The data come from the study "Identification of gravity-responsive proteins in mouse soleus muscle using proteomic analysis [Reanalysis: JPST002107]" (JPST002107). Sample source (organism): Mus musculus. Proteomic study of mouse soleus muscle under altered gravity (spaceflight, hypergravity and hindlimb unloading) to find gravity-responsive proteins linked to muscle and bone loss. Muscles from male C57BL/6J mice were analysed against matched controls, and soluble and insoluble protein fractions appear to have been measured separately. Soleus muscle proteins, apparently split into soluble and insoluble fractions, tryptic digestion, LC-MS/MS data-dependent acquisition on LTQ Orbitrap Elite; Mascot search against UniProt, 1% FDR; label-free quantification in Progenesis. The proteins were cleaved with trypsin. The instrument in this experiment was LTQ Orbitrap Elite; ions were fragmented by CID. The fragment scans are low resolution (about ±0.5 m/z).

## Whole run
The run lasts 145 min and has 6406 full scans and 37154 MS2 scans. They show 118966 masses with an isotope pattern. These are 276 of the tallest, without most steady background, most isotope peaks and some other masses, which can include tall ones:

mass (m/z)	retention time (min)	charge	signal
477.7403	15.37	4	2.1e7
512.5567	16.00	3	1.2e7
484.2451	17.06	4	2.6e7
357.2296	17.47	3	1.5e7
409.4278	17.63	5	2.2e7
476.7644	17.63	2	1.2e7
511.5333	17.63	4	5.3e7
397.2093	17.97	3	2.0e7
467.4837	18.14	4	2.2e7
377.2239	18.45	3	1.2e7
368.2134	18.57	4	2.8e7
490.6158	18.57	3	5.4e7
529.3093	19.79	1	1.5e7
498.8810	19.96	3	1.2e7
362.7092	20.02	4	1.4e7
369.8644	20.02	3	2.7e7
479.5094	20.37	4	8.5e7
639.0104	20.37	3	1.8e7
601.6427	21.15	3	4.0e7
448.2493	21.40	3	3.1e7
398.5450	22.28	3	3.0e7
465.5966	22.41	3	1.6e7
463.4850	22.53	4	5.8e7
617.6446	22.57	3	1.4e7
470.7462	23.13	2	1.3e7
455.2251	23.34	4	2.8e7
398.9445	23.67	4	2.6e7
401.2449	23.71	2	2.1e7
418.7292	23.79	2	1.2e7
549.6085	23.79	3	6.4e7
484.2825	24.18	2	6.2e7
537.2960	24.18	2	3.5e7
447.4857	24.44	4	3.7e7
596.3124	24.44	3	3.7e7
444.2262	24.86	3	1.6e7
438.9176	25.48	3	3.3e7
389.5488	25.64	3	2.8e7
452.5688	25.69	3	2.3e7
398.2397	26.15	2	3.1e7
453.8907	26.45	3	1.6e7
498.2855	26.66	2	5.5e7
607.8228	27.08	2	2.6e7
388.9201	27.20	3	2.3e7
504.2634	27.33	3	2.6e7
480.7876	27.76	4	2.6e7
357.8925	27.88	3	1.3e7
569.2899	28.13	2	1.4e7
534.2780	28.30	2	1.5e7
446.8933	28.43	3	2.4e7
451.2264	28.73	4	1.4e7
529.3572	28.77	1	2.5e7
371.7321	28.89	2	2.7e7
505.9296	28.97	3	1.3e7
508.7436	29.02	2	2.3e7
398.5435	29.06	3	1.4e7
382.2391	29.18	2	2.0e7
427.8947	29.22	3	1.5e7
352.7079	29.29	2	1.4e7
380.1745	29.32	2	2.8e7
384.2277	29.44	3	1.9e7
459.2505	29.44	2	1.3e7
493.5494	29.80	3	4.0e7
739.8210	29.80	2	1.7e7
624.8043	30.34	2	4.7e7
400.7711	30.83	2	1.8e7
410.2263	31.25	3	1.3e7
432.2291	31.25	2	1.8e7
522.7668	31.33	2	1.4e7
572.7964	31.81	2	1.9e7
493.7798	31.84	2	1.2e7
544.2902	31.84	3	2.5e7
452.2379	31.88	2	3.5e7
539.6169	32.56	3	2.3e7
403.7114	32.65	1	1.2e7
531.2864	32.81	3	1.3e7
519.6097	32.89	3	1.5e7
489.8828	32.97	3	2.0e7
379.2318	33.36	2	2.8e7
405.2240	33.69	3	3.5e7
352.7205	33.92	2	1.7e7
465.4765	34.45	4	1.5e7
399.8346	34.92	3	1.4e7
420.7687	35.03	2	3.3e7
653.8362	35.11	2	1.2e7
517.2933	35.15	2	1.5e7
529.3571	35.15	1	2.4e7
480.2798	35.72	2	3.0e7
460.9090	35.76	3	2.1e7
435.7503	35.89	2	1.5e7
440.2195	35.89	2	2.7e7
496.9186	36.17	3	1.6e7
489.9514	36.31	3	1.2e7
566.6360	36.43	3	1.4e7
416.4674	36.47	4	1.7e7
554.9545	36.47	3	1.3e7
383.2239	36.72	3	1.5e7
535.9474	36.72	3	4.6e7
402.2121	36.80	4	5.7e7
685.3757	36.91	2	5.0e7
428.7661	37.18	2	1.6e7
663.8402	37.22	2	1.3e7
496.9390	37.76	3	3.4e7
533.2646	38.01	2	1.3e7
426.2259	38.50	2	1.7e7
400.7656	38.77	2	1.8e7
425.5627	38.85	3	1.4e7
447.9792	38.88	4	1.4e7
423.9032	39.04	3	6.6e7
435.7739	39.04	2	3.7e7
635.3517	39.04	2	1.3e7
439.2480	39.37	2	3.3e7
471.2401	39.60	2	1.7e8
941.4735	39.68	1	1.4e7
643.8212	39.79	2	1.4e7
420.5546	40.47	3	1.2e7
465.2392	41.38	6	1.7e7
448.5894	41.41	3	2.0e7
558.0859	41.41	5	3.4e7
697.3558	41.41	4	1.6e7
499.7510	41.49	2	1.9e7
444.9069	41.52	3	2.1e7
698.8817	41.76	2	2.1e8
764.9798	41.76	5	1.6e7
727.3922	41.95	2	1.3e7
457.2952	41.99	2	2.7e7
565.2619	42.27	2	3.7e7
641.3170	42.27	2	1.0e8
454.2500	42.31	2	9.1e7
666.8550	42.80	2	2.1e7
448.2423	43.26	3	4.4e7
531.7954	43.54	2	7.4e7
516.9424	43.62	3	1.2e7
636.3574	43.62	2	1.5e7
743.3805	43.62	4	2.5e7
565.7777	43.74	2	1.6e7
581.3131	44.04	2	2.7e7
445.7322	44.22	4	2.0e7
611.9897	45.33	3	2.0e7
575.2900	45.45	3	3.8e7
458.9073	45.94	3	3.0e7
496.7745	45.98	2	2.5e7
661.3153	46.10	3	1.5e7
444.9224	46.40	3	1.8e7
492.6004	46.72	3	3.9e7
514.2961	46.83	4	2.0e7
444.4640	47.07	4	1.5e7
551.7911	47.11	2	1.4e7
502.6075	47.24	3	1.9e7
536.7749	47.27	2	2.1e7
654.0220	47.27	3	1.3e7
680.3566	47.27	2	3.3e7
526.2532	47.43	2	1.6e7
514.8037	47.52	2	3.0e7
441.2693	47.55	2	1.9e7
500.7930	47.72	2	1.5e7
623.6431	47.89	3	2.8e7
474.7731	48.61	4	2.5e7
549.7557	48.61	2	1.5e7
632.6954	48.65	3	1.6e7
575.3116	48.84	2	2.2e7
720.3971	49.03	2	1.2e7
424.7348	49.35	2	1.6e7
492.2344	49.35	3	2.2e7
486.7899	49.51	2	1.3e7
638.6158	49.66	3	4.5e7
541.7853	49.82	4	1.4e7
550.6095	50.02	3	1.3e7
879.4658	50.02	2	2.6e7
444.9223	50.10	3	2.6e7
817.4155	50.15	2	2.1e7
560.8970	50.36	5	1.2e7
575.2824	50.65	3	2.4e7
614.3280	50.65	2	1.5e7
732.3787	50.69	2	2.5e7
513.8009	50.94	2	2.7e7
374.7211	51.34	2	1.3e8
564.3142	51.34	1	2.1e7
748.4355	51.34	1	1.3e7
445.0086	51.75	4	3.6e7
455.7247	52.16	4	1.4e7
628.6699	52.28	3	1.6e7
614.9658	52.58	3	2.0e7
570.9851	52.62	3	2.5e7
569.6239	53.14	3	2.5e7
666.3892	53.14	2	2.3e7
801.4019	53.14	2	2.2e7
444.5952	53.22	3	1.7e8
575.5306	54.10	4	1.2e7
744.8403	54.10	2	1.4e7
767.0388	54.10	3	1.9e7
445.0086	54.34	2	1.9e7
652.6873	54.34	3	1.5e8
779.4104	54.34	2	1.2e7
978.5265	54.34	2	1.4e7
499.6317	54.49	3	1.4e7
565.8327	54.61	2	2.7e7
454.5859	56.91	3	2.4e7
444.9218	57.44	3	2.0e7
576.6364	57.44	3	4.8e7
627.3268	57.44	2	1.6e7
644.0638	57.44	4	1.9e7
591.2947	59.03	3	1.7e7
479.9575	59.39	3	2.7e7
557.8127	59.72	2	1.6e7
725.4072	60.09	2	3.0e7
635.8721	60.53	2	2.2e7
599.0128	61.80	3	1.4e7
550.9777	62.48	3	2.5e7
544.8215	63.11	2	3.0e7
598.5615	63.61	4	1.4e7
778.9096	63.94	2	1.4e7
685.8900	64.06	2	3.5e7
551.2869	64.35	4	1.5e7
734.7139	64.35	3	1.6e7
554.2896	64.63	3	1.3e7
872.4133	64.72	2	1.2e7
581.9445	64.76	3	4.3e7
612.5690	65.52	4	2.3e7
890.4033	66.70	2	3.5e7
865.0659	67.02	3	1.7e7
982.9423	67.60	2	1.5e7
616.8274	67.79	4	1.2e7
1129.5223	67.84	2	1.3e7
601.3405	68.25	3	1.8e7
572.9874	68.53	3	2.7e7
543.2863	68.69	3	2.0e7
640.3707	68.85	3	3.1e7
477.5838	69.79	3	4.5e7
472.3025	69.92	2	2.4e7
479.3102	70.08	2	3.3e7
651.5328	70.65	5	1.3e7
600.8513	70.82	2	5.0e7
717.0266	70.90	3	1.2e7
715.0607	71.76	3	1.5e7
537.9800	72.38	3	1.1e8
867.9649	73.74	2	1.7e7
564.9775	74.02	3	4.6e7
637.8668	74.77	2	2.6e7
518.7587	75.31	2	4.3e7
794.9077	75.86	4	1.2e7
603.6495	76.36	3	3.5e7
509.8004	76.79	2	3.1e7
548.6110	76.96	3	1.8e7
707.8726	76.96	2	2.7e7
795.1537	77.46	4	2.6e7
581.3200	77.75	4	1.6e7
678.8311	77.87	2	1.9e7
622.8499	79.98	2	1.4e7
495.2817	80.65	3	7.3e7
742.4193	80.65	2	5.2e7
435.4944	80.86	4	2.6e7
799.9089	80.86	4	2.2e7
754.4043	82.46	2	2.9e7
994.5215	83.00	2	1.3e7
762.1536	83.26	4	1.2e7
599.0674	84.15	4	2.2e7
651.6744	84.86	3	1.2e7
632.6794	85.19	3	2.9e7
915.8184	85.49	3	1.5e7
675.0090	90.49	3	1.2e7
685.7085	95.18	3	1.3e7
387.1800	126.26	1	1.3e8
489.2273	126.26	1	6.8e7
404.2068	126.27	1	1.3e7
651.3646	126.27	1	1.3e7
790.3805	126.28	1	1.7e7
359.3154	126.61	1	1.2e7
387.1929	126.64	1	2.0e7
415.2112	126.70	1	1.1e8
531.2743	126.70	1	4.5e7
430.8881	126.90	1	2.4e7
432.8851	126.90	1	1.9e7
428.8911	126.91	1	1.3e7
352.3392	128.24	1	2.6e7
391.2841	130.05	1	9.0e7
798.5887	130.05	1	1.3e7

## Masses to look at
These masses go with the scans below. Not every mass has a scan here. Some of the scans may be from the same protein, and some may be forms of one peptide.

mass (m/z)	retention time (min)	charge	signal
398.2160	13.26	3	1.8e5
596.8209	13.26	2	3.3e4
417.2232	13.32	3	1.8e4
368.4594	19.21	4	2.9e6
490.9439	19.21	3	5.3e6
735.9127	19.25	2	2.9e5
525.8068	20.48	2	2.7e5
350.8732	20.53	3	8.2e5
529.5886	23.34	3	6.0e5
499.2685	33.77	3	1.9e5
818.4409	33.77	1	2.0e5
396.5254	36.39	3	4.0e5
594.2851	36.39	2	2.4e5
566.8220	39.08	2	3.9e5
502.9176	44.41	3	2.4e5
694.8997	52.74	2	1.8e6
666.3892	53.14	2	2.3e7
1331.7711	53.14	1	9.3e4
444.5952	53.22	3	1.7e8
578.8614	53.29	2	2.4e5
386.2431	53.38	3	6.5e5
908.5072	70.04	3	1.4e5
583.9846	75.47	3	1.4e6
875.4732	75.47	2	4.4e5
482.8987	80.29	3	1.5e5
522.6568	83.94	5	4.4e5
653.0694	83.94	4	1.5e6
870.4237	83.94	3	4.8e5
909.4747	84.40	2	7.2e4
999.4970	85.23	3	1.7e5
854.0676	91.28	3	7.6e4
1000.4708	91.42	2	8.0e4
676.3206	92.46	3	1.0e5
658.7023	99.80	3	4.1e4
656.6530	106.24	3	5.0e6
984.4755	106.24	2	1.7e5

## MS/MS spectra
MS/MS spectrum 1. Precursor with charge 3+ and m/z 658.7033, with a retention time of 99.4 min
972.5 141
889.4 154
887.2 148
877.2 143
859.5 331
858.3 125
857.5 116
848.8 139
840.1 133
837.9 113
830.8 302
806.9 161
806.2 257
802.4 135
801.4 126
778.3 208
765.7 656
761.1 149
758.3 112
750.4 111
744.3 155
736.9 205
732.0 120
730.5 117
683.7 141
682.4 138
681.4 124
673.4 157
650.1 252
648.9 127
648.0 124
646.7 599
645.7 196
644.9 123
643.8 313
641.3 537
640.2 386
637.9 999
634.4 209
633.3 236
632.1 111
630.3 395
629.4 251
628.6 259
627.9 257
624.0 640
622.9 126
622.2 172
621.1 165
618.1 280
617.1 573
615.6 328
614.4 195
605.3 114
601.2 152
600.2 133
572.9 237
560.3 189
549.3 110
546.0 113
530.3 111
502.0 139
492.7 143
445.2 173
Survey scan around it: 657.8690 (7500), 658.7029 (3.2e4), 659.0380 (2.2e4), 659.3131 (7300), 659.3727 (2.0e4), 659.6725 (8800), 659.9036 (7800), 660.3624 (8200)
Peak assignments: none
Putative peptide: no peptide assigned

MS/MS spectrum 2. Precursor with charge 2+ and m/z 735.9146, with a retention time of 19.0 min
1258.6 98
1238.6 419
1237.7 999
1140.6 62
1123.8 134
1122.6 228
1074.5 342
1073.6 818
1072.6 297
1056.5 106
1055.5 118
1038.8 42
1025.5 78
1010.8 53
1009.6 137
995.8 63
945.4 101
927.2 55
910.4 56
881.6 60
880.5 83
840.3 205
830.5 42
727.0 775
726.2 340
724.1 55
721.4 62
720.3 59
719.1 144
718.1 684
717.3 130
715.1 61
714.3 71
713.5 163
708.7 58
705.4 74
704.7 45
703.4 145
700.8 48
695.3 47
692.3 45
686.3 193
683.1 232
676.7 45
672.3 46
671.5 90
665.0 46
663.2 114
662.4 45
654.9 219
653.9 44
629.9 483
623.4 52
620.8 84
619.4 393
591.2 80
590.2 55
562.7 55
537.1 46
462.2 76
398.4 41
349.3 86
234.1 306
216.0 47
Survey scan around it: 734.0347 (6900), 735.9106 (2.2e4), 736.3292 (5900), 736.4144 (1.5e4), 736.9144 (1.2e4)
Peak assignments: y2 +SK at 234.1, y3 +N[+0.9840] at 349.3, y4 +L at 462.2, y5 +E at 591.2, y9 at 1073.6, y11 +GK at 1258.6, y11++ at 629.9, y12++ +L at 686.3, b4 at 398.4, b6 +PK at 623.4, b8 +QE at 880.5, b9 +E at 1009.6, b10 +L at 1122.6, b11 +N[+0.9840] at 1237.7, b11++ at 619.4, y6-NH3 at 703.4, y9-H2O at 1055.5, y11-H2O++ at 620.8, prec-H2O++ at 727.0, b8 iso1 at 881.6, y9 iso1 at 1074.5, b10 iso1 at 1123.8, b11 iso1 at 1238.6
Putative peptide: VLGKPKQEELN[+0.9840]SK
Reliability: 0.99
Other contenders: none found
Protein: Myosin light chain 3 (Myl3, P09542)

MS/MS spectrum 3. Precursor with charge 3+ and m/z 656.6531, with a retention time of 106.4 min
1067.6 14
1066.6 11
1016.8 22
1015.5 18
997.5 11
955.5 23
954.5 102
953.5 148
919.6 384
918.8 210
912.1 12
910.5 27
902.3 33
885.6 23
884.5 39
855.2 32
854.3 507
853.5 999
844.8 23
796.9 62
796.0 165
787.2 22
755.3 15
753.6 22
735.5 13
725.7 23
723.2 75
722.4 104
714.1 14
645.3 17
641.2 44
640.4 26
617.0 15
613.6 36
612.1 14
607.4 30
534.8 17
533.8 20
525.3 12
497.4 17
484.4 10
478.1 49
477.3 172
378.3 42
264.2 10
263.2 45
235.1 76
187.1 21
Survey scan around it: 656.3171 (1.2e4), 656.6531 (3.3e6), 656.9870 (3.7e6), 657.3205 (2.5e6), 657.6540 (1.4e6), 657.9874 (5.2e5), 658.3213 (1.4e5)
Peak assignments: y8 at 953.5, y8++ at 477.3, y10++ +FL at 607.4, y12++ +ET at 722.4, y13++ +F at 796.0, y14++ +D at 853.5, y15++ +M at 918.8, b2 +MM at 263.2, b3 +D at 378.3, b7 at 902.3, b8 +L at 1015.5, b7-H2O at 884.5, a2 at 235.1, b7-H2O iso1 at 885.6, y8 iso1 at 954.5
Putative peptide: MMDFETFLPMLQHISK
Reliability: 0.99
Other contenders: none found
Protein: Myosin light chain 3 (Myl3, P09542)

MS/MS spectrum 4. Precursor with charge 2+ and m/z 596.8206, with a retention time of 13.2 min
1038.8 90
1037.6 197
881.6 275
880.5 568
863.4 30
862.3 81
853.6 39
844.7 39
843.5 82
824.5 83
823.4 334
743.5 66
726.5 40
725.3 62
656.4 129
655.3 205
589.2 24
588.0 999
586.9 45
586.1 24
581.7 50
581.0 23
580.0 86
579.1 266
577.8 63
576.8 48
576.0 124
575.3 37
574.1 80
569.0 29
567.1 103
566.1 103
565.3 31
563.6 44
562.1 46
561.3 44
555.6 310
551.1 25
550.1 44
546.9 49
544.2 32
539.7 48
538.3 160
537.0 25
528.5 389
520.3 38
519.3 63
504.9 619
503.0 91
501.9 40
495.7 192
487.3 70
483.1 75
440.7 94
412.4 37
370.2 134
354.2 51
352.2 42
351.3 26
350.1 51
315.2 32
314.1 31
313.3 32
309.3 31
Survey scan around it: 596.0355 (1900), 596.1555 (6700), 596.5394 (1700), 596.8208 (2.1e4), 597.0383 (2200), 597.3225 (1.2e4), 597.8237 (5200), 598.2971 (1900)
Peak assignments: y3 +GHH at 350.1, y4 +H at 487.3, y6 +PA at 655.3, y8 +PA at 823.4, y9 +G at 880.5, y9++ at 440.7, y10++ +K at 504.9, y11++ +L at 561.3, b3 +ALK at 313.3, b4 +G at 370.2, b6 +PA at 538.3, b9 +PAH at 843.5, b11 +GH at 1037.6, b4-H2O at 352.2, prec-H2O++ at 588.0, y8 iso1 at 824.5, y9 iso1 at 881.6, b11 iso1 at 1038.8
Putative peptide: ALKGPAPAHGHH
Reliability: 0.99
Other contenders: none found
Protein: ATP synthase F(0) complex subunit j, mitochondrial (Atp5mj, P56379)

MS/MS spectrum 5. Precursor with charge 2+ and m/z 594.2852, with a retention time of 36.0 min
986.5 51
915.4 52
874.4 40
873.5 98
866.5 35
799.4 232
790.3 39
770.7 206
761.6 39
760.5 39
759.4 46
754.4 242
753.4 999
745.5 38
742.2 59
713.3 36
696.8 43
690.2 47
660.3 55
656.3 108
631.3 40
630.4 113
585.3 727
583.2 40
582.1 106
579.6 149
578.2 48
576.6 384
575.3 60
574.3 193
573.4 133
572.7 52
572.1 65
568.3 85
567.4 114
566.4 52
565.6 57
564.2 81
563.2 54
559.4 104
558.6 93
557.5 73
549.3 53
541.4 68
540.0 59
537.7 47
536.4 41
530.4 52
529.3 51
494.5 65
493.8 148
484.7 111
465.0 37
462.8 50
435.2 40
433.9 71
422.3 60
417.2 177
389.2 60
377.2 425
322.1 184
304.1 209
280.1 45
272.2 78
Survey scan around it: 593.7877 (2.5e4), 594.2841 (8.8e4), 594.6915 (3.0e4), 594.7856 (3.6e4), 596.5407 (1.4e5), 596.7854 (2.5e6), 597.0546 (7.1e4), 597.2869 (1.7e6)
Peak assignments: y3 +C[+57.0215]SR at 422.3, y4 +H at 559.4, y5 +P at 656.3, y6 +P at 753.4, y6++ at 377.2, y7 +L at 866.5, b3 +GYT at 322.1, b4 +L at 435.2, b3-H2O at 304.1, b4-H2O at 417.2, prec-H2O++ at 585.3, y6 iso1 at 754.4
Putative peptide: GYTLPPHC[+57.0215]SR
Reliability: 0.99
Other contenders: none found
Protein: Creatine kinase M-type (Ckm, P07310)

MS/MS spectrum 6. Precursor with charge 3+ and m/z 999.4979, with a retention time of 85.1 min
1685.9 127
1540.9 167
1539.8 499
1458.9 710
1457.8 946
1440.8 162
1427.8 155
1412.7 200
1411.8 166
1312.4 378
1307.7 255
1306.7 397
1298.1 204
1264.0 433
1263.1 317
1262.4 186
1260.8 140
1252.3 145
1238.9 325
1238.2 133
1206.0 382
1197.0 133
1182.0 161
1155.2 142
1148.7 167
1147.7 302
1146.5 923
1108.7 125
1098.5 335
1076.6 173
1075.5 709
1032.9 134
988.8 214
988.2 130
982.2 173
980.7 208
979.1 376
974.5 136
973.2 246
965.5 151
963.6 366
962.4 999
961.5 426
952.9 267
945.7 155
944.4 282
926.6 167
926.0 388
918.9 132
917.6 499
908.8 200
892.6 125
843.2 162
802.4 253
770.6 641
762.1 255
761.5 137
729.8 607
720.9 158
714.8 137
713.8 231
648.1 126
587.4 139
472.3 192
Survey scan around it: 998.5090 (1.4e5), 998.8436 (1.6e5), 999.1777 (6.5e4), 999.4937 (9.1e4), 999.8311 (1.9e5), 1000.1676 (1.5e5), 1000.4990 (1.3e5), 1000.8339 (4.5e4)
Peak assignments: y4 at 472.3, y5 +D at 587.4, y7 +NT at 802.4, y8 +C[+57.0215] at 962.4, y9 +L at 1075.5, y10 +A at 1146.5, y13 +PTI at 1457.8, y13++ at 729.8, y15++ +NL at 843.2, y17++ +YV at 974.5, b12 at 1312.4, b13++ +N at 713.8, b14 +L at 1539.8, b14++ at 770.6, b17++ +PTI at 926.0, b18++ +A at 961.5, b20++ +LC[+57.0215] at 1098.5, b21++ +N at 1155.2, b22++ +T at 1206.0, b23++ +D at 1263.1, b24++ +S at 1306.7, b26++ +PL at 1411.8, y8-H2O at 944.4, y20-H2O++ at 1108.7, b14-H2O++ at 761.5, y16++ or b8 at 892.6, y9 iso1 at 1076.6, y10 iso1 at 1147.7, y13 iso1 at 1458.9, b14 iso1 at 1540.9
Putative peptide: ADHQPLTEASYVNLPTIALC[+57.0215]NTDSPLR
Reliability: 0.99
Other contenders: none found
Protein: Small ribosomal subunit protein uS2 (Rpsa, P14206)

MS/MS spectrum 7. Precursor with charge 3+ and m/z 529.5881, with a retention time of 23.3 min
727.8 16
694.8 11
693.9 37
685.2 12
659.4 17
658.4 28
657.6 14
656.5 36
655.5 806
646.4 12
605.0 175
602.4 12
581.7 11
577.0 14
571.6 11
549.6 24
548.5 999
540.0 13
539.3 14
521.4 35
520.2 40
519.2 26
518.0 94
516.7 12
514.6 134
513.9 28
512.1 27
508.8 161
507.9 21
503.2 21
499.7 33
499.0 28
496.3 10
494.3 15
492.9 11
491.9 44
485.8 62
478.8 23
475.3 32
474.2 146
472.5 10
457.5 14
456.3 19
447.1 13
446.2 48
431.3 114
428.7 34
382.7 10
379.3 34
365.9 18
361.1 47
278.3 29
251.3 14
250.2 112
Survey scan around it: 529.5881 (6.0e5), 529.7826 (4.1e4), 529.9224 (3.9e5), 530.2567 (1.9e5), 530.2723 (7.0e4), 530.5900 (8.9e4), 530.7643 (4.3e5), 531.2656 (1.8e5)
Peak assignments: y8++ at 499.7, y9++ +P at 548.5, y11++ +TL at 655.5, b2 +[+57.0215]-GY at 278.3, b3 +T at 379.3, b4-H2O at 474.2, y10++ or b10-H2O++ at 605.0, b4-H2O iso1 at 475.3
Putative peptide: [+57.0215]-GYTLPPHC[+57.0215]SRGER
Reliability: 0.65
Other contenders: another sequence or form (0.35)
Protein: Creatine kinase M-type (Ckm, P07310), if the peptide is right

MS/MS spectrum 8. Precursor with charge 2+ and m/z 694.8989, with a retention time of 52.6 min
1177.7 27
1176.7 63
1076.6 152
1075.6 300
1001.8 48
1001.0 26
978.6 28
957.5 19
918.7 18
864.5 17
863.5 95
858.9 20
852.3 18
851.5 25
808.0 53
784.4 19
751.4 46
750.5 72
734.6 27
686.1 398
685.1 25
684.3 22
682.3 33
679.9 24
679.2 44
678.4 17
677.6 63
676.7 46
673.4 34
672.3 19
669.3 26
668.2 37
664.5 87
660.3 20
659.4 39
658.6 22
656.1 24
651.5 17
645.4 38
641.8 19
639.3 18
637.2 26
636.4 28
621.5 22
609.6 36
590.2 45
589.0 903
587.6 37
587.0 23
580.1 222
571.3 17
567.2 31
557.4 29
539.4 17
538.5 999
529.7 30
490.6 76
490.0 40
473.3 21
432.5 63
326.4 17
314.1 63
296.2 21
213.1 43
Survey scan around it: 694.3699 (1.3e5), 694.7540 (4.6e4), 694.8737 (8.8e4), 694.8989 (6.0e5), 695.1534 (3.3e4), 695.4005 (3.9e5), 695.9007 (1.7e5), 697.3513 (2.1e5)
Peak assignments: y3 +K[+57.0215]LR at 473.3, y5 +YN at 750.5, y6 +L at 863.5, y7 +D at 978.6, y7++ at 490.0, y8 +P at 1075.6, y8++ at 538.5, y9 +T at 1176.7, y9++ at 589.0, y10++ +L at 645.4, b2 +VL at 213.1, b3 +T at 314.1, y9-H2O++ at 580.1, b3-H2O at 296.2, b6-H2O at 621.5, b7-H2O at 784.4, prec-H2O++ at 686.1, y6 iso1 at 864.5, y8 iso1 at 1076.6, y9 iso1 at 1177.7
Putative peptide: VLTPDLYNK[+57.0215]LR
Reliability: 0.70
Other contenders: another sequence or form (0.30)
Protein: Creatine kinase M-type (Ckm, P07310), if the peptide is right

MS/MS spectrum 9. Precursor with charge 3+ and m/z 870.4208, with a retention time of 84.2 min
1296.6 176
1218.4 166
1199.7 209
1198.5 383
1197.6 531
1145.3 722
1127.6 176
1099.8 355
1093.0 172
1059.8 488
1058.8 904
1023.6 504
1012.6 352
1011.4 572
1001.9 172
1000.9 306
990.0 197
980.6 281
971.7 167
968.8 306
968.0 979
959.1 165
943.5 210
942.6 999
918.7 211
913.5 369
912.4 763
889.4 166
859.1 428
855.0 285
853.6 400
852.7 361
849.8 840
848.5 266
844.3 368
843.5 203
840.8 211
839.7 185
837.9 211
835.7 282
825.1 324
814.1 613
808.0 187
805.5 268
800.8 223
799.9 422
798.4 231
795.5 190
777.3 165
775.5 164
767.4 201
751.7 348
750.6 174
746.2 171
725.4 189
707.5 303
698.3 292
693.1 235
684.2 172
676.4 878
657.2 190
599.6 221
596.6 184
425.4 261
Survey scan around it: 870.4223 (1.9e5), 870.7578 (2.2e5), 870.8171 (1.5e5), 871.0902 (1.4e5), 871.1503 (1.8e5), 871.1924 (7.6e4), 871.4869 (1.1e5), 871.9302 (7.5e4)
Peak assignments: y3 +HLR at 425.4, y6 +EED at 798.4, y7 +N at 912.4, y8 +V at 1011.4, y9 +W at 1197.6, y10 +V at 1296.6, y16++ at 1000.9, y17++ +N[+0.9840] at 1058.8, b11++ at 657.2, b13++ +VW at 799.9, b14++ +V at 849.8, b18++ at 1093.0, b20++ +HL at 1218.4, y7 iso1 at 913.5, y8 iso1 at 1012.6, y9 iso1 at 1198.5
Putative peptide: GIWHN[+0.9840]DNKSFLVWVNEEDHLR
Reliability: 0.85
Other contenders: GIWHNDN[+0.9840]KSFLVWVNEEDHLR (0.10)
Protein: Creatine kinase M-type (Ckm, P07310)

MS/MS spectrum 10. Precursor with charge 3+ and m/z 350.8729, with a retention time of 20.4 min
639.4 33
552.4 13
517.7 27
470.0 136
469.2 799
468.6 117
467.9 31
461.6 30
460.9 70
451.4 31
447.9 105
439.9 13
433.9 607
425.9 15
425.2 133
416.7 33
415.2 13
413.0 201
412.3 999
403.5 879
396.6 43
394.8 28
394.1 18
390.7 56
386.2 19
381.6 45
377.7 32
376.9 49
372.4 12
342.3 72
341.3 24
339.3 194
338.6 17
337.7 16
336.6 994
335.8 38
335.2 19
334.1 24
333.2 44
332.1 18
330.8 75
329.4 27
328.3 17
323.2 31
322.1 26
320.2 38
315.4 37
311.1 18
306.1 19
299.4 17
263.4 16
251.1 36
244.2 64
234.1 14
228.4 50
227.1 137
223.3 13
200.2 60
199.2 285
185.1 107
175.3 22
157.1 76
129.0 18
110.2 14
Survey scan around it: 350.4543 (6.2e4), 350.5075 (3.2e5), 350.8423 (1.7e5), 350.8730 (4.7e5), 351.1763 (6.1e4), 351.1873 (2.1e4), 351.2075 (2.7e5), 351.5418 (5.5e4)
Peak assignments: y2 +PK at 244.2, y5 +SK[+43.0058]H at 639.4, y5++ at 320.2, y6++ +L at 376.9, y7++ +N at 433.9, y8++ +A at 469.2, b2 +LA at 185.1, b4 +NL at 412.3, b6++ +SK[+43.0058] at 335.8, y2-NH3 at 227.1, a2 at 157.1, y7-H2O++ or y7-NH3++ at 425.2
Putative peptide: LANLSK[+43.0058]HPK
Reliability: 0.90
Other contenders: none found
Protein: Creatine kinase M-type (Ckm, P07310)

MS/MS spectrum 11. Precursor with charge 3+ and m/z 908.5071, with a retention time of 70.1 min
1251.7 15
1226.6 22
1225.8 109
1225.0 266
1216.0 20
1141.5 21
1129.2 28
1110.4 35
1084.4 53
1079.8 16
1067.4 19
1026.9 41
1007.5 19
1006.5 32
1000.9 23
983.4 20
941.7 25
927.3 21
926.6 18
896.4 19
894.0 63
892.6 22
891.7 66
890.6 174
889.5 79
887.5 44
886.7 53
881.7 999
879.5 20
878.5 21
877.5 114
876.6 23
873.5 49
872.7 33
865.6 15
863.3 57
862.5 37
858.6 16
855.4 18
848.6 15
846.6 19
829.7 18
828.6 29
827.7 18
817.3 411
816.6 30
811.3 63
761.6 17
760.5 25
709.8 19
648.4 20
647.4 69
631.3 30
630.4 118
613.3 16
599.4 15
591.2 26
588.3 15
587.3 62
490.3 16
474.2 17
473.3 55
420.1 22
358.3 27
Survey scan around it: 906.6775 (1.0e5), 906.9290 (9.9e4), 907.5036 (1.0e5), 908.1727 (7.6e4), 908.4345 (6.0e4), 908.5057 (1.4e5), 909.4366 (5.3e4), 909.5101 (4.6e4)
Peak assignments: y7 at 828.6, y8 +I at 941.7, y15++ at 862.5, y18++ +SLK at 1026.9, y22++ at 1225.0, y22+++ at 817.3, b16++ at 890.6, b16-H2O++ at 881.7, y7 iso1 at 829.7
Putative peptide: C[+57.0215]IPALDSLKPANEDQKIGIEIIKR picked at isotope +2
Reliability: 0.90
Other contenders: none found
Protein: 60 kDa heat shock protein, mitochondrial (Hspd1, P63038)

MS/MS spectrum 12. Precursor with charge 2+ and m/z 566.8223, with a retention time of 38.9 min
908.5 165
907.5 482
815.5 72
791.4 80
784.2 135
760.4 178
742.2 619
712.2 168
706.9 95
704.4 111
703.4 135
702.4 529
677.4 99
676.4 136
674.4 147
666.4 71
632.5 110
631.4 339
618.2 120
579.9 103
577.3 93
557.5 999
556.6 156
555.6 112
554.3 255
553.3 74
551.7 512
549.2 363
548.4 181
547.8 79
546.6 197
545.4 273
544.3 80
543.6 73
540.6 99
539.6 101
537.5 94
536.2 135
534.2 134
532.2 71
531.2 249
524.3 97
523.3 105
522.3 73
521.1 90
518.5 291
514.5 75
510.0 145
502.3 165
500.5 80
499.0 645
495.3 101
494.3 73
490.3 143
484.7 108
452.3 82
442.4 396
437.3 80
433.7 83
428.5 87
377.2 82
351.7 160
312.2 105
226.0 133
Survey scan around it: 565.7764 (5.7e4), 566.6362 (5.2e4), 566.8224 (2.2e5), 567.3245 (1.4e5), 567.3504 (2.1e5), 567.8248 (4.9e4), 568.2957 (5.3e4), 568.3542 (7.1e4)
Peak assignments: y5 at 631.4, y6 +E at 760.4, y7 +F at 907.5, y8++ +K at 518.5, b2 +PK at 226.0, y4 or b4 at 502.3, prec-H2O++ at 557.5, y5 iso1 at 632.5, y7 iso1 at 908.5
Putative peptide: PKFEEILTR
Reliability: 0.98
Other contenders: none found
Protein: Creatine kinase M-type (Ckm, P07310)

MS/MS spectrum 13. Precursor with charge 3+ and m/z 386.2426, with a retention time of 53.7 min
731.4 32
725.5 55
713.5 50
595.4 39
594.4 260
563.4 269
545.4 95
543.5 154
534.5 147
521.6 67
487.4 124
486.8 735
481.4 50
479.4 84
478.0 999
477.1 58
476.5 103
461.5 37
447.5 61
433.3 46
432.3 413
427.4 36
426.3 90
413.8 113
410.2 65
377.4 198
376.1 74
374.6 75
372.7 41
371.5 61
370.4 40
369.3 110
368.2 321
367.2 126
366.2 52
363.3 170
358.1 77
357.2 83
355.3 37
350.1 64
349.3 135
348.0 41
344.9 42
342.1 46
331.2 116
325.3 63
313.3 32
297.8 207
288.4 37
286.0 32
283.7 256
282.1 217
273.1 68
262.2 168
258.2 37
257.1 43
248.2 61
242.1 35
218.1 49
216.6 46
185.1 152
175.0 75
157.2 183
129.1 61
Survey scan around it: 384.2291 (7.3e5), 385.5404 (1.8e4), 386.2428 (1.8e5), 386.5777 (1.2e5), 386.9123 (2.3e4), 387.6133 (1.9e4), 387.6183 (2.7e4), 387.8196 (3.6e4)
Peak assignments: y2 +AK at 218.1, y3 +I at 331.2, y4 +T at 432.3, y5 +M at 563.4, y5++ at 282.1, y7 +PA at 731.4, y9++ +KI at 486.8, y10++ +L at 543.5, b2 +AL at 185.1, b4 +KI at 426.3, b5++ +P at 262.2, b6 +A at 594.4, b6++ at 297.8, b7 +M at 725.5, b7++ at 363.3, y1-H2O at 129.1, y5-H2O at 545.4, y9-H2O++ at 478.0, y10-H2O++ at 534.5, a2 or b3++ at 157.2, b8++ or y8-H2O++ at 413.8, b4 iso1 at 427.4, y4 iso1 at 433.3, b6 iso1 at 595.4
Putative peptide: ALKIPAMTIAK
Reliability: 0.99
Other contenders: none found
Protein: 60 kDa heat shock protein, mitochondrial (Hspd1, P63038)

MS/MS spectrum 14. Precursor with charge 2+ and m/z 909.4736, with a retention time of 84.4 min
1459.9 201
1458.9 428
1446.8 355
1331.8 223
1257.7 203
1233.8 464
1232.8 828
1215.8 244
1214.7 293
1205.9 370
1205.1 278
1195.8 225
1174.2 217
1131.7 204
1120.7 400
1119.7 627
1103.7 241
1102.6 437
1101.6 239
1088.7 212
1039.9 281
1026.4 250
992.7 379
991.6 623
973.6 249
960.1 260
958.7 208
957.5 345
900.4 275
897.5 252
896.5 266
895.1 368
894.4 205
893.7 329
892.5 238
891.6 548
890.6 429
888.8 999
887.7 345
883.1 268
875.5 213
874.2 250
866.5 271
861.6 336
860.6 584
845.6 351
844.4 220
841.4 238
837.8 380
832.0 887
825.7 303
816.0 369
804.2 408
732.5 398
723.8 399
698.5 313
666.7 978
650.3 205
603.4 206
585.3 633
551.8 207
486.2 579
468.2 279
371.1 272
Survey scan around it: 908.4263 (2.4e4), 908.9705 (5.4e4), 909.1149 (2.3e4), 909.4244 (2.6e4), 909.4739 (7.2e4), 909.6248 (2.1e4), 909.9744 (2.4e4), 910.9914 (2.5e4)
Peak assignments: y5 at 603.4, y6 +E at 732.5, y7 +K at 860.6, y8 +M at 991.6, y9 +Q at 1119.7, y10 +L at 1232.8, y11 +V at 1331.8, y11++ at 666.7, y12 +D at 1446.8, y14++ +AL at 816.0, y8-H2O at 973.6, y9-H2O at 1101.6, y10-H2O at 1214.7, prec-H2O++ at 900.4, y7 iso1 at 861.6, y8 iso1 at 992.7, y9 iso1 at 1120.7, y10 iso1 at 1233.8
Putative peptide: [+43.0058]-SGALDVLQMKEEDVLK
Reliability: 0.90
Other contenders: none found
Protein: Small ribosomal subunit protein uS2 (Rpsa, P14206)

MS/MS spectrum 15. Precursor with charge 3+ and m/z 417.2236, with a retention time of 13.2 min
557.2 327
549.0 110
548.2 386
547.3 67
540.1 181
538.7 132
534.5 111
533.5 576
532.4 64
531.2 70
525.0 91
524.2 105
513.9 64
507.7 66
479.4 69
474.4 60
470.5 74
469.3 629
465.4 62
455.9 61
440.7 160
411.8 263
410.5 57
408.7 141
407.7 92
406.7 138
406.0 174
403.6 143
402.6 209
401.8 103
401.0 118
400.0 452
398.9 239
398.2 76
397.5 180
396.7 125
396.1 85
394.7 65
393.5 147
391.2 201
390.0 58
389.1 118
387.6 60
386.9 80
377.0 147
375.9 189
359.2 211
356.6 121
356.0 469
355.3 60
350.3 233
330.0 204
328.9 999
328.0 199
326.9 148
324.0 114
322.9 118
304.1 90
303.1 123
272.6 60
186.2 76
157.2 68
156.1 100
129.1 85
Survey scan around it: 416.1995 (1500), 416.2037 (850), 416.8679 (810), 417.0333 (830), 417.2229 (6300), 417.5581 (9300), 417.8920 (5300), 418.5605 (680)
Peak assignments: y1 +H at 156.1, y2 +H[+57.0215] at 350.3, y8++ at 440.7, y9++ +G at 469.3, y10++ +K at 533.5, y10+++ at 356.0, b11++ at 548.2
Putative peptide: ALKGPAPAHGH[+57.0215]H
Reliability: 0.50
Other contenders: ALKGPAPAH[+57.0215]GHH (0.15); ALKGPAPAHGHH[+57.0215] (0.05); another sequence or form (0.30)
Protein: ATP synthase F(0) complex subunit j, mitochondrial (Atp5mj, P56379), if the peptide is right

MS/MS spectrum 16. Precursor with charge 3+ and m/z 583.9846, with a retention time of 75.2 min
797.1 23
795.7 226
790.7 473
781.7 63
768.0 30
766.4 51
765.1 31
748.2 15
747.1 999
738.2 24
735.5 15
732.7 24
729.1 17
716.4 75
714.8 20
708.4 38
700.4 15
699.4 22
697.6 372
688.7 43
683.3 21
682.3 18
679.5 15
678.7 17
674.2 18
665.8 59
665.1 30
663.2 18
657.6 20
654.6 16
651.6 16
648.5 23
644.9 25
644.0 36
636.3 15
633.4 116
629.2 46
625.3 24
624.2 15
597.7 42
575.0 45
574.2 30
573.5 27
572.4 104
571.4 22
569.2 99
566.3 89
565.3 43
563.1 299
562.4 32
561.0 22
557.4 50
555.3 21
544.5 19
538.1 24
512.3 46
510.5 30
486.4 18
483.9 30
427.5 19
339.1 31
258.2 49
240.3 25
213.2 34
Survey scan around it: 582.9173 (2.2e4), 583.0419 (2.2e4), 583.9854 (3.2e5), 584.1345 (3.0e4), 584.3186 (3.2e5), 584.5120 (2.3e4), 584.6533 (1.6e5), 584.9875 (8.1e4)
Peak assignments: y13++ at 697.6, y14++ +V at 747.1, y15++ +S at 790.7, b2 +[+57.0215]-LS at 258.2, b5 +VEA at 557.4, b11-H2O++ at 563.1
Putative peptide: [+57.0215]-LSVEALNSLTGEFKGK
Reliability: 0.85
Other contenders: another sequence or form (0.15)
Protein: Creatine kinase M-type (Ckm, P07310)

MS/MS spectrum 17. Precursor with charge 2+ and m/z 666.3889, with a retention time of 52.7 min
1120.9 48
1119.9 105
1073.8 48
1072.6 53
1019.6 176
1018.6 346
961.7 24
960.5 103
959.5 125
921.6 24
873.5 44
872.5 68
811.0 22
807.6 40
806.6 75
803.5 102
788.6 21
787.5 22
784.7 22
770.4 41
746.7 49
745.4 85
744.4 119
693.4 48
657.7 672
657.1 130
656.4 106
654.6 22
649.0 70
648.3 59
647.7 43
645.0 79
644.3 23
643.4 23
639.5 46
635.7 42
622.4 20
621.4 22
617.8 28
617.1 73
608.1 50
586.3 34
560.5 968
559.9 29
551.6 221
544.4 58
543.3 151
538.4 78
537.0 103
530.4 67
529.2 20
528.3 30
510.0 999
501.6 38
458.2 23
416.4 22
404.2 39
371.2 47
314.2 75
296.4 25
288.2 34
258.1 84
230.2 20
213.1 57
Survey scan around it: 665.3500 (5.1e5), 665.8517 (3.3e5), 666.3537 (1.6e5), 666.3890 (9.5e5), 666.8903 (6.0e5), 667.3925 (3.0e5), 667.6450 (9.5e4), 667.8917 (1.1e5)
Peak assignments: y2 +LR at 288.2, y3 +K at 416.4, y4 +N at 530.4, y5 +Y at 693.4, y6 +L at 806.6, y7 +D at 921.6, y8 +P at 1018.6, y8++ at 510.0, y9 +T at 1119.9, y9++ at 560.5, y10++ +L at 617.1, b3 +VLT at 314.2, b6 +PDL at 639.5, y9-H2O++ at 551.6, b6-H2O at 621.4, prec-H2O++ at 657.7, y6 iso1 at 807.6, y8 iso1 at 1019.6, y9 iso1 at 1120.9
Putative peptide: VLTPDLYNKLR
Reliability: 0.99
Other contenders: none found
Protein: Creatine kinase M-type (Ckm, P07310)

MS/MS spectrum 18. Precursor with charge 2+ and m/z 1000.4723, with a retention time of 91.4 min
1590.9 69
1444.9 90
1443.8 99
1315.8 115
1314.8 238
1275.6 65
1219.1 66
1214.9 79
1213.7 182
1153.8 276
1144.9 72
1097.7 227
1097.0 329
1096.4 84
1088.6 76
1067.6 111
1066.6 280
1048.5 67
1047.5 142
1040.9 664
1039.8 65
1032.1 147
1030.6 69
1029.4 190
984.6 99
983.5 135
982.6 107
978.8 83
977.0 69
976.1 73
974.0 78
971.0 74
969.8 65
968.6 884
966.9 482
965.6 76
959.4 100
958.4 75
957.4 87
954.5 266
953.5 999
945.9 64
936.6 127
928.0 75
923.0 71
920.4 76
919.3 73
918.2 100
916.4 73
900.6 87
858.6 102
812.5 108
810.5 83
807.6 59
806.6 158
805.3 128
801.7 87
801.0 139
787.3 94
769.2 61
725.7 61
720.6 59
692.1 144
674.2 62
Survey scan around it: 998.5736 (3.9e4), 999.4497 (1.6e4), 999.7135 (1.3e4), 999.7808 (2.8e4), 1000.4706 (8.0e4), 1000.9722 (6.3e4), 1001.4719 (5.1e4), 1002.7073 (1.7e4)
Peak assignments: y8 at 953.5, y9 +L at 1066.6, y10 +F at 1213.7, y11 +T at 1314.8, y12 +E at 1443.8, y13 +F at 1590.9, b6 at 787.3, b8 +FL at 1047.5, b10 +PM at 1275.6, b6-H2O at 769.2, b7-H2O at 916.4, b8-H2O at 1029.4, y8 iso1 at 954.5, b8 iso1 at 1048.5, y9 iso1 at 1067.6, y10 iso1 at 1214.9, y11 iso1 at 1315.8, y12 iso1 at 1444.9
Putative peptide: M[+15.9949]M[+15.9949]DFETFLPMLQHISK
Reliability: 0.99
Other contenders: none found
Protein: Myosin light chain 3 (Myl3, P09542)

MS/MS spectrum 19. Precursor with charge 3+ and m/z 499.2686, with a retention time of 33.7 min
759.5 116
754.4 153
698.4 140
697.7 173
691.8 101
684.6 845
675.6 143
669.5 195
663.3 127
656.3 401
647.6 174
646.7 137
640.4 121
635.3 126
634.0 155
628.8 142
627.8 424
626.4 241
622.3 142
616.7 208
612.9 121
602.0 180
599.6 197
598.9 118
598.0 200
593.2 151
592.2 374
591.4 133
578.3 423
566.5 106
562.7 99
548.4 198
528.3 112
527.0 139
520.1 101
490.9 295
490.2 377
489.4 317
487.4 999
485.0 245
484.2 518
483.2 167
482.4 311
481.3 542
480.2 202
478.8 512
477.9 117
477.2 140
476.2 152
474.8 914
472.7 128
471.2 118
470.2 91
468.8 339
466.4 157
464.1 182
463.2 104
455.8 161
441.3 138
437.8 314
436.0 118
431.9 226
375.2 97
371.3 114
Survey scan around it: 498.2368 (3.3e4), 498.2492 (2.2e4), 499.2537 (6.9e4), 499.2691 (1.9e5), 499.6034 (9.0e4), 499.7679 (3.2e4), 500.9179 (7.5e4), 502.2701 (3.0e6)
Peak assignments: y3 +FFK at 441.3, y5 +NA at 626.4, y7 +GA at 754.4, y10++ +K[+57.0215]DE at 592.2, y11++ +A at 627.8, y12++ +I at 684.6, b8++ at 436.0, b10++ +NA at 528.3, b11++ +F at 602.0
Putative peptide: KIAK[+57.0215]DEGANAFFK
Reliability: 0.55
Other contenders: KIAKDE[+57.0215]GANAFFK (0.05); KIAKD[+57.0215]EGANAFFK (0.05); another sequence or form (0.35)
Protein: ADP/ATP translocase 1 (Slc25a4, P48962), if the peptide is right

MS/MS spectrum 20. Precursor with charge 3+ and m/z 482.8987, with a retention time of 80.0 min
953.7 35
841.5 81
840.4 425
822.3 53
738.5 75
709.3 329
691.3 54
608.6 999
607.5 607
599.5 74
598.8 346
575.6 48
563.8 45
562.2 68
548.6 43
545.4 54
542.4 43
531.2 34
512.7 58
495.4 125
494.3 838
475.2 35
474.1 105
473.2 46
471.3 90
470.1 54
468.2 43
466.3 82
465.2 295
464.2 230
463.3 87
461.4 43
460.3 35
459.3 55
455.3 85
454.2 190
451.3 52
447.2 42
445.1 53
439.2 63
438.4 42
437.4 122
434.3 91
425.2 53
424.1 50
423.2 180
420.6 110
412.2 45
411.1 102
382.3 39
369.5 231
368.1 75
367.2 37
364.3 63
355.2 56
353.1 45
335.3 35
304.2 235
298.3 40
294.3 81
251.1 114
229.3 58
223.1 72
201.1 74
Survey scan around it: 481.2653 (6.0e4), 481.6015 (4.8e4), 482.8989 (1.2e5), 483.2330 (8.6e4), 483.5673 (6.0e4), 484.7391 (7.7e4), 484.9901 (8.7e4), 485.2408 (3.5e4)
Peak assignments: y2 +FK at 294.3, y3 +E at 423.2, y4 +A at 494.3, y5 +I at 607.5, y5++ at 304.2, y6 +M at 738.5, y7++ +E at 434.3, y9++ +SE at 542.4, y10++ +L at 598.8, b2 +SY at 251.1, b3 +L at 364.3, b4 +S at 451.3, b6 +EE at 709.3, b6++ at 355.2, b7 +M at 840.4, b7++ at 420.6, b8 +I at 953.7, a2 at 223.1, y3 iso1 at 424.1, y4 iso1 at 495.4, b7 iso1 at 841.5
Putative peptide: SYLSEEMIAEFK
Reliability: 0.99
Other contenders: none found
Protein: Troponin C, skeletal muscle (Tnnc2, P20801)

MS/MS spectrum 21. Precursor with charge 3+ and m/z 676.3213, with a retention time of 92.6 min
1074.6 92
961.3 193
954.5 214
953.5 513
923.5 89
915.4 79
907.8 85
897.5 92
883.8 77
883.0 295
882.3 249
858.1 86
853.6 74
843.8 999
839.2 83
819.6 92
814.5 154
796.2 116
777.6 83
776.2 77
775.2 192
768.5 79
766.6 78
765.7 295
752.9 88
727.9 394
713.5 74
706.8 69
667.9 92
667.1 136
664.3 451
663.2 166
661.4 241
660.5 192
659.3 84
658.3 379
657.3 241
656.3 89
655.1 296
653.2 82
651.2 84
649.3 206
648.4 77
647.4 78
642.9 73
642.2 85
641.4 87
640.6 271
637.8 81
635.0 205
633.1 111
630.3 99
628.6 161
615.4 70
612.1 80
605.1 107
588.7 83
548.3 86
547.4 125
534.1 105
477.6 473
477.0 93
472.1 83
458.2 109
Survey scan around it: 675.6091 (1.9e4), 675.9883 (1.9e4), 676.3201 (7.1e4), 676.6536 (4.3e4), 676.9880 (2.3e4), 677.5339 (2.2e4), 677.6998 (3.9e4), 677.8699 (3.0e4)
Compared with scan 3, the neutral mass is about 59.00 Da heavier. The peaks in common include that scan's y8, y8++ and y14++. Shifted by that mass: that scan's b7 to 961.3.
Peak assignments: y8 at 953.5, y8++ at 477.6, y9++ +L at 534.1, y11++ +TF at 658.3, y14++ +DFE at 853.6, b7 at 961.3, b14++ at 897.5, b10-H2O++ at 642.9, y13++ or b6-H2O at 796.2, y8 iso1 at 954.5
Putative peptide: [+43.0058]-MM[+15.9949]DFETFLPMLQHISK
Reliability: 0.55
Other contenders: [+43.0058]-M[+15.9949]MDFETFLPMLQHISK (0.30); another sequence or form (0.15)
Protein: Myosin light chain 3 (Myl3, P09542)

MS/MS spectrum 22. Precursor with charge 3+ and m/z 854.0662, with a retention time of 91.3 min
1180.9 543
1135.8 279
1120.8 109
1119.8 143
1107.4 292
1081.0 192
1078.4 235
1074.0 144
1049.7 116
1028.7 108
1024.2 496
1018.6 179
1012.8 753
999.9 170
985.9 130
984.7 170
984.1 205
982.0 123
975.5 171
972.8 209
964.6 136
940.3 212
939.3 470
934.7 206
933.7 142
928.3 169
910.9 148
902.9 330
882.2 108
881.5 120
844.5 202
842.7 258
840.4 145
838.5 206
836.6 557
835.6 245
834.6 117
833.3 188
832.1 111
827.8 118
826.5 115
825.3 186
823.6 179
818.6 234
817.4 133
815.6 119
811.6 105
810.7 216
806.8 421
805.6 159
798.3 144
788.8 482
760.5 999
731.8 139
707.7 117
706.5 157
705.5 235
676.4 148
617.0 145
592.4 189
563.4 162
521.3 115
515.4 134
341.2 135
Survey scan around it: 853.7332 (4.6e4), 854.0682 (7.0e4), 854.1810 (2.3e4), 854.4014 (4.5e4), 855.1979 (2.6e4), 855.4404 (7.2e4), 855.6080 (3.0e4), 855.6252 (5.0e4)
Peak assignments: none
Putative peptide: unidentified

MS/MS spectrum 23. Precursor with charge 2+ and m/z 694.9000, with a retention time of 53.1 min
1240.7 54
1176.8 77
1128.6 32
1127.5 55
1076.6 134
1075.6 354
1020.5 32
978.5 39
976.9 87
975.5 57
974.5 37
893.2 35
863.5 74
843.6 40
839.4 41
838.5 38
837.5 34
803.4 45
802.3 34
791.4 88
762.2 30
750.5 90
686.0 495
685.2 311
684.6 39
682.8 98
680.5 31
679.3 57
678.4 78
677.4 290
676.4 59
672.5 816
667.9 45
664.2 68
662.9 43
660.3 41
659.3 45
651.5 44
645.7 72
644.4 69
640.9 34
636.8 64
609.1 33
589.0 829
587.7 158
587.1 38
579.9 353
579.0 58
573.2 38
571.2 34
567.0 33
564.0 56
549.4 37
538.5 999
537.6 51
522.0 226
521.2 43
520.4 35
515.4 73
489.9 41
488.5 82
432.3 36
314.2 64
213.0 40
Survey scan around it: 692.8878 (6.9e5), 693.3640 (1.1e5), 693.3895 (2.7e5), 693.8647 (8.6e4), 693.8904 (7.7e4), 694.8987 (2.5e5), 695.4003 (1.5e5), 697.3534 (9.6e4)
Relative to scan 17, this peptide measures about 57.02 Da heavier. The peaks in common include that scan's b3. Shifted by that mass, divided by the ion's charge: scan 17's y5 to 750.5, y6 to 863.5, y7 to 978.5, y8 to 1075.6, y8++ to 538.5.
Peak assignments: y5 at 750.5, y6 +L at 863.5, y6++ at 432.3, y7 +D at 978.5, y7++ at 489.9, y8 +P at 1075.6, y8++ at 538.5, y9 +T at 1176.8, y9++ at 589.0, b3 +VLT at 314.2, y9-H2O++ at 579.9, prec-H2O++ at 686.0, y8 iso1 at 1076.6
Putative peptide: VLTPDLYNK[+57.0215]LR
Reliability: 0.70
Other contenders: another sequence or form (0.30)
Protein: Creatine kinase M-type (Ckm, P07310), if the peptide is right

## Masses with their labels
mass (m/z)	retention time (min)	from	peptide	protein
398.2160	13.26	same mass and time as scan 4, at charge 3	ALKGPAPAHGHH	Atp5mj
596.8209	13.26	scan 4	ALKGPAPAHGHH	Atp5mj
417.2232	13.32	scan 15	ALKGPAPAHGH[+57.0215]H (uncertain)	Atp5mj, if the peptide is right
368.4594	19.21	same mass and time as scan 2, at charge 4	VLGKPKQEELN[+0.9840]SK	Myl3
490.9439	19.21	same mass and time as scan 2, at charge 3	VLGKPKQEELN[+0.9840]SK	Myl3
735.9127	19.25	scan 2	VLGKPKQEELN[+0.9840]SK	Myl3
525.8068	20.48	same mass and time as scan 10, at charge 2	LANLSK[+43.0058]HPK	Ckm
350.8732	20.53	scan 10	LANLSK[+43.0058]HPK	Ckm
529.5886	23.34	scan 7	[+57.0215]-GYTLPPHC[+57.0215]SRGER (uncertain)	Ckm, if the peptide is right
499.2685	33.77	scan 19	KIAK[+57.0215]DEGANAFFK (uncertain)	Slc25a4, if the peptide is right
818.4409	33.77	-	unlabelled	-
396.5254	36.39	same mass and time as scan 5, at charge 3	GYTLPPHC[+57.0215]SR	Ckm
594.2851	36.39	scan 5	GYTLPPHC[+57.0215]SR	Ckm
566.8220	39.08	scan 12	PKFEEILTR	Ckm
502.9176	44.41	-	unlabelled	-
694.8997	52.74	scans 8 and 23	VLTPDLYNK[+57.0215]LR (uncertain)	Ckm, if the peptide is right
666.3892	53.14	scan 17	VLTPDLYNKLR	Ckm
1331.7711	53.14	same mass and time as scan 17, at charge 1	VLTPDLYNKLR	Ckm
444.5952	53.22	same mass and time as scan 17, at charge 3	VLTPDLYNKLR	Ckm
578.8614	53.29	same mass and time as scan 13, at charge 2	ALKIPAMTIAK	Hspd1
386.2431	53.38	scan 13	ALKIPAMTIAK	Hspd1
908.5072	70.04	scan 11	C[+57.0215]IPALDSLKPANEDQKIGIEIIKR picked at isotope +2	Hspd1
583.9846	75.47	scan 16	[+57.0215]-LSVEALNSLTGEFKGK	Ckm
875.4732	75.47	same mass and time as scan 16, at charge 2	[+57.0215]-LSVEALNSLTGEFKGK	Ckm
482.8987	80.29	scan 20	SYLSEEMIAEFK	Tnnc2
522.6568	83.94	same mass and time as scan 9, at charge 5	GIWHN[+0.9840]DNKSFLVWVNEEDHLR (site uncertain)	Ckm
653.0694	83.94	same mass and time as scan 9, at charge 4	GIWHN[+0.9840]DNKSFLVWVNEEDHLR (site uncertain)	Ckm
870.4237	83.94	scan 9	GIWHN[+0.9840]DNKSFLVWVNEEDHLR (site uncertain)	Ckm
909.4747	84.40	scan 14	[+43.0058]-SGALDVLQMKEEDVLK	Rpsa
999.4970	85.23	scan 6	ADHQPLTEASYVNLPTIALC[+57.0215]NTDSPLR	Rpsa
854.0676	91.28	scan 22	unlabelled	-
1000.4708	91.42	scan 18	M[+15.9949]M[+15.9949]DFETFLPMLQHISK	Myl3
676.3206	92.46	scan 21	[+43.0058]-MM[+15.9949]DFETFLPMLQHISK (site uncertain)	Myl3
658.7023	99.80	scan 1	unlabelled	-
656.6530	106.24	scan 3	MMDFETFLPMLQHISK	Myl3
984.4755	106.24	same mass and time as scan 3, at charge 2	MMDFETFLPMLQHISK	Myl3

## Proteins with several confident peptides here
- Scans 2, 3, 18 and 21: 2 peptides of Myosin light chain 3 (Myl3, P09542). These scans cover residues 104-132 of its 204 residues.
- Scans 5, 9, 10, 12, 16 and 17: 6 peptides of Creatine kinase M-type (Ckm, P07310). These scans cover residues 33-43, 139-148, 157-172, 216-236 and 299-314 of its 381 residues. Scans 7, 8 and 23 may belong here too.
- Scans 6 and 14: 2 peptides of Small ribosomal subunit protein uS2 (Rpsa, P14206). These scans cover residues 2-17 and 129-155 of its 295 residues.
- Scans 11 and 13: 2 peptides of 60 kDa heat shock protein, mitochondrial (Hspd1, P63038). These scans cover residues 447-481 of its 573 residues.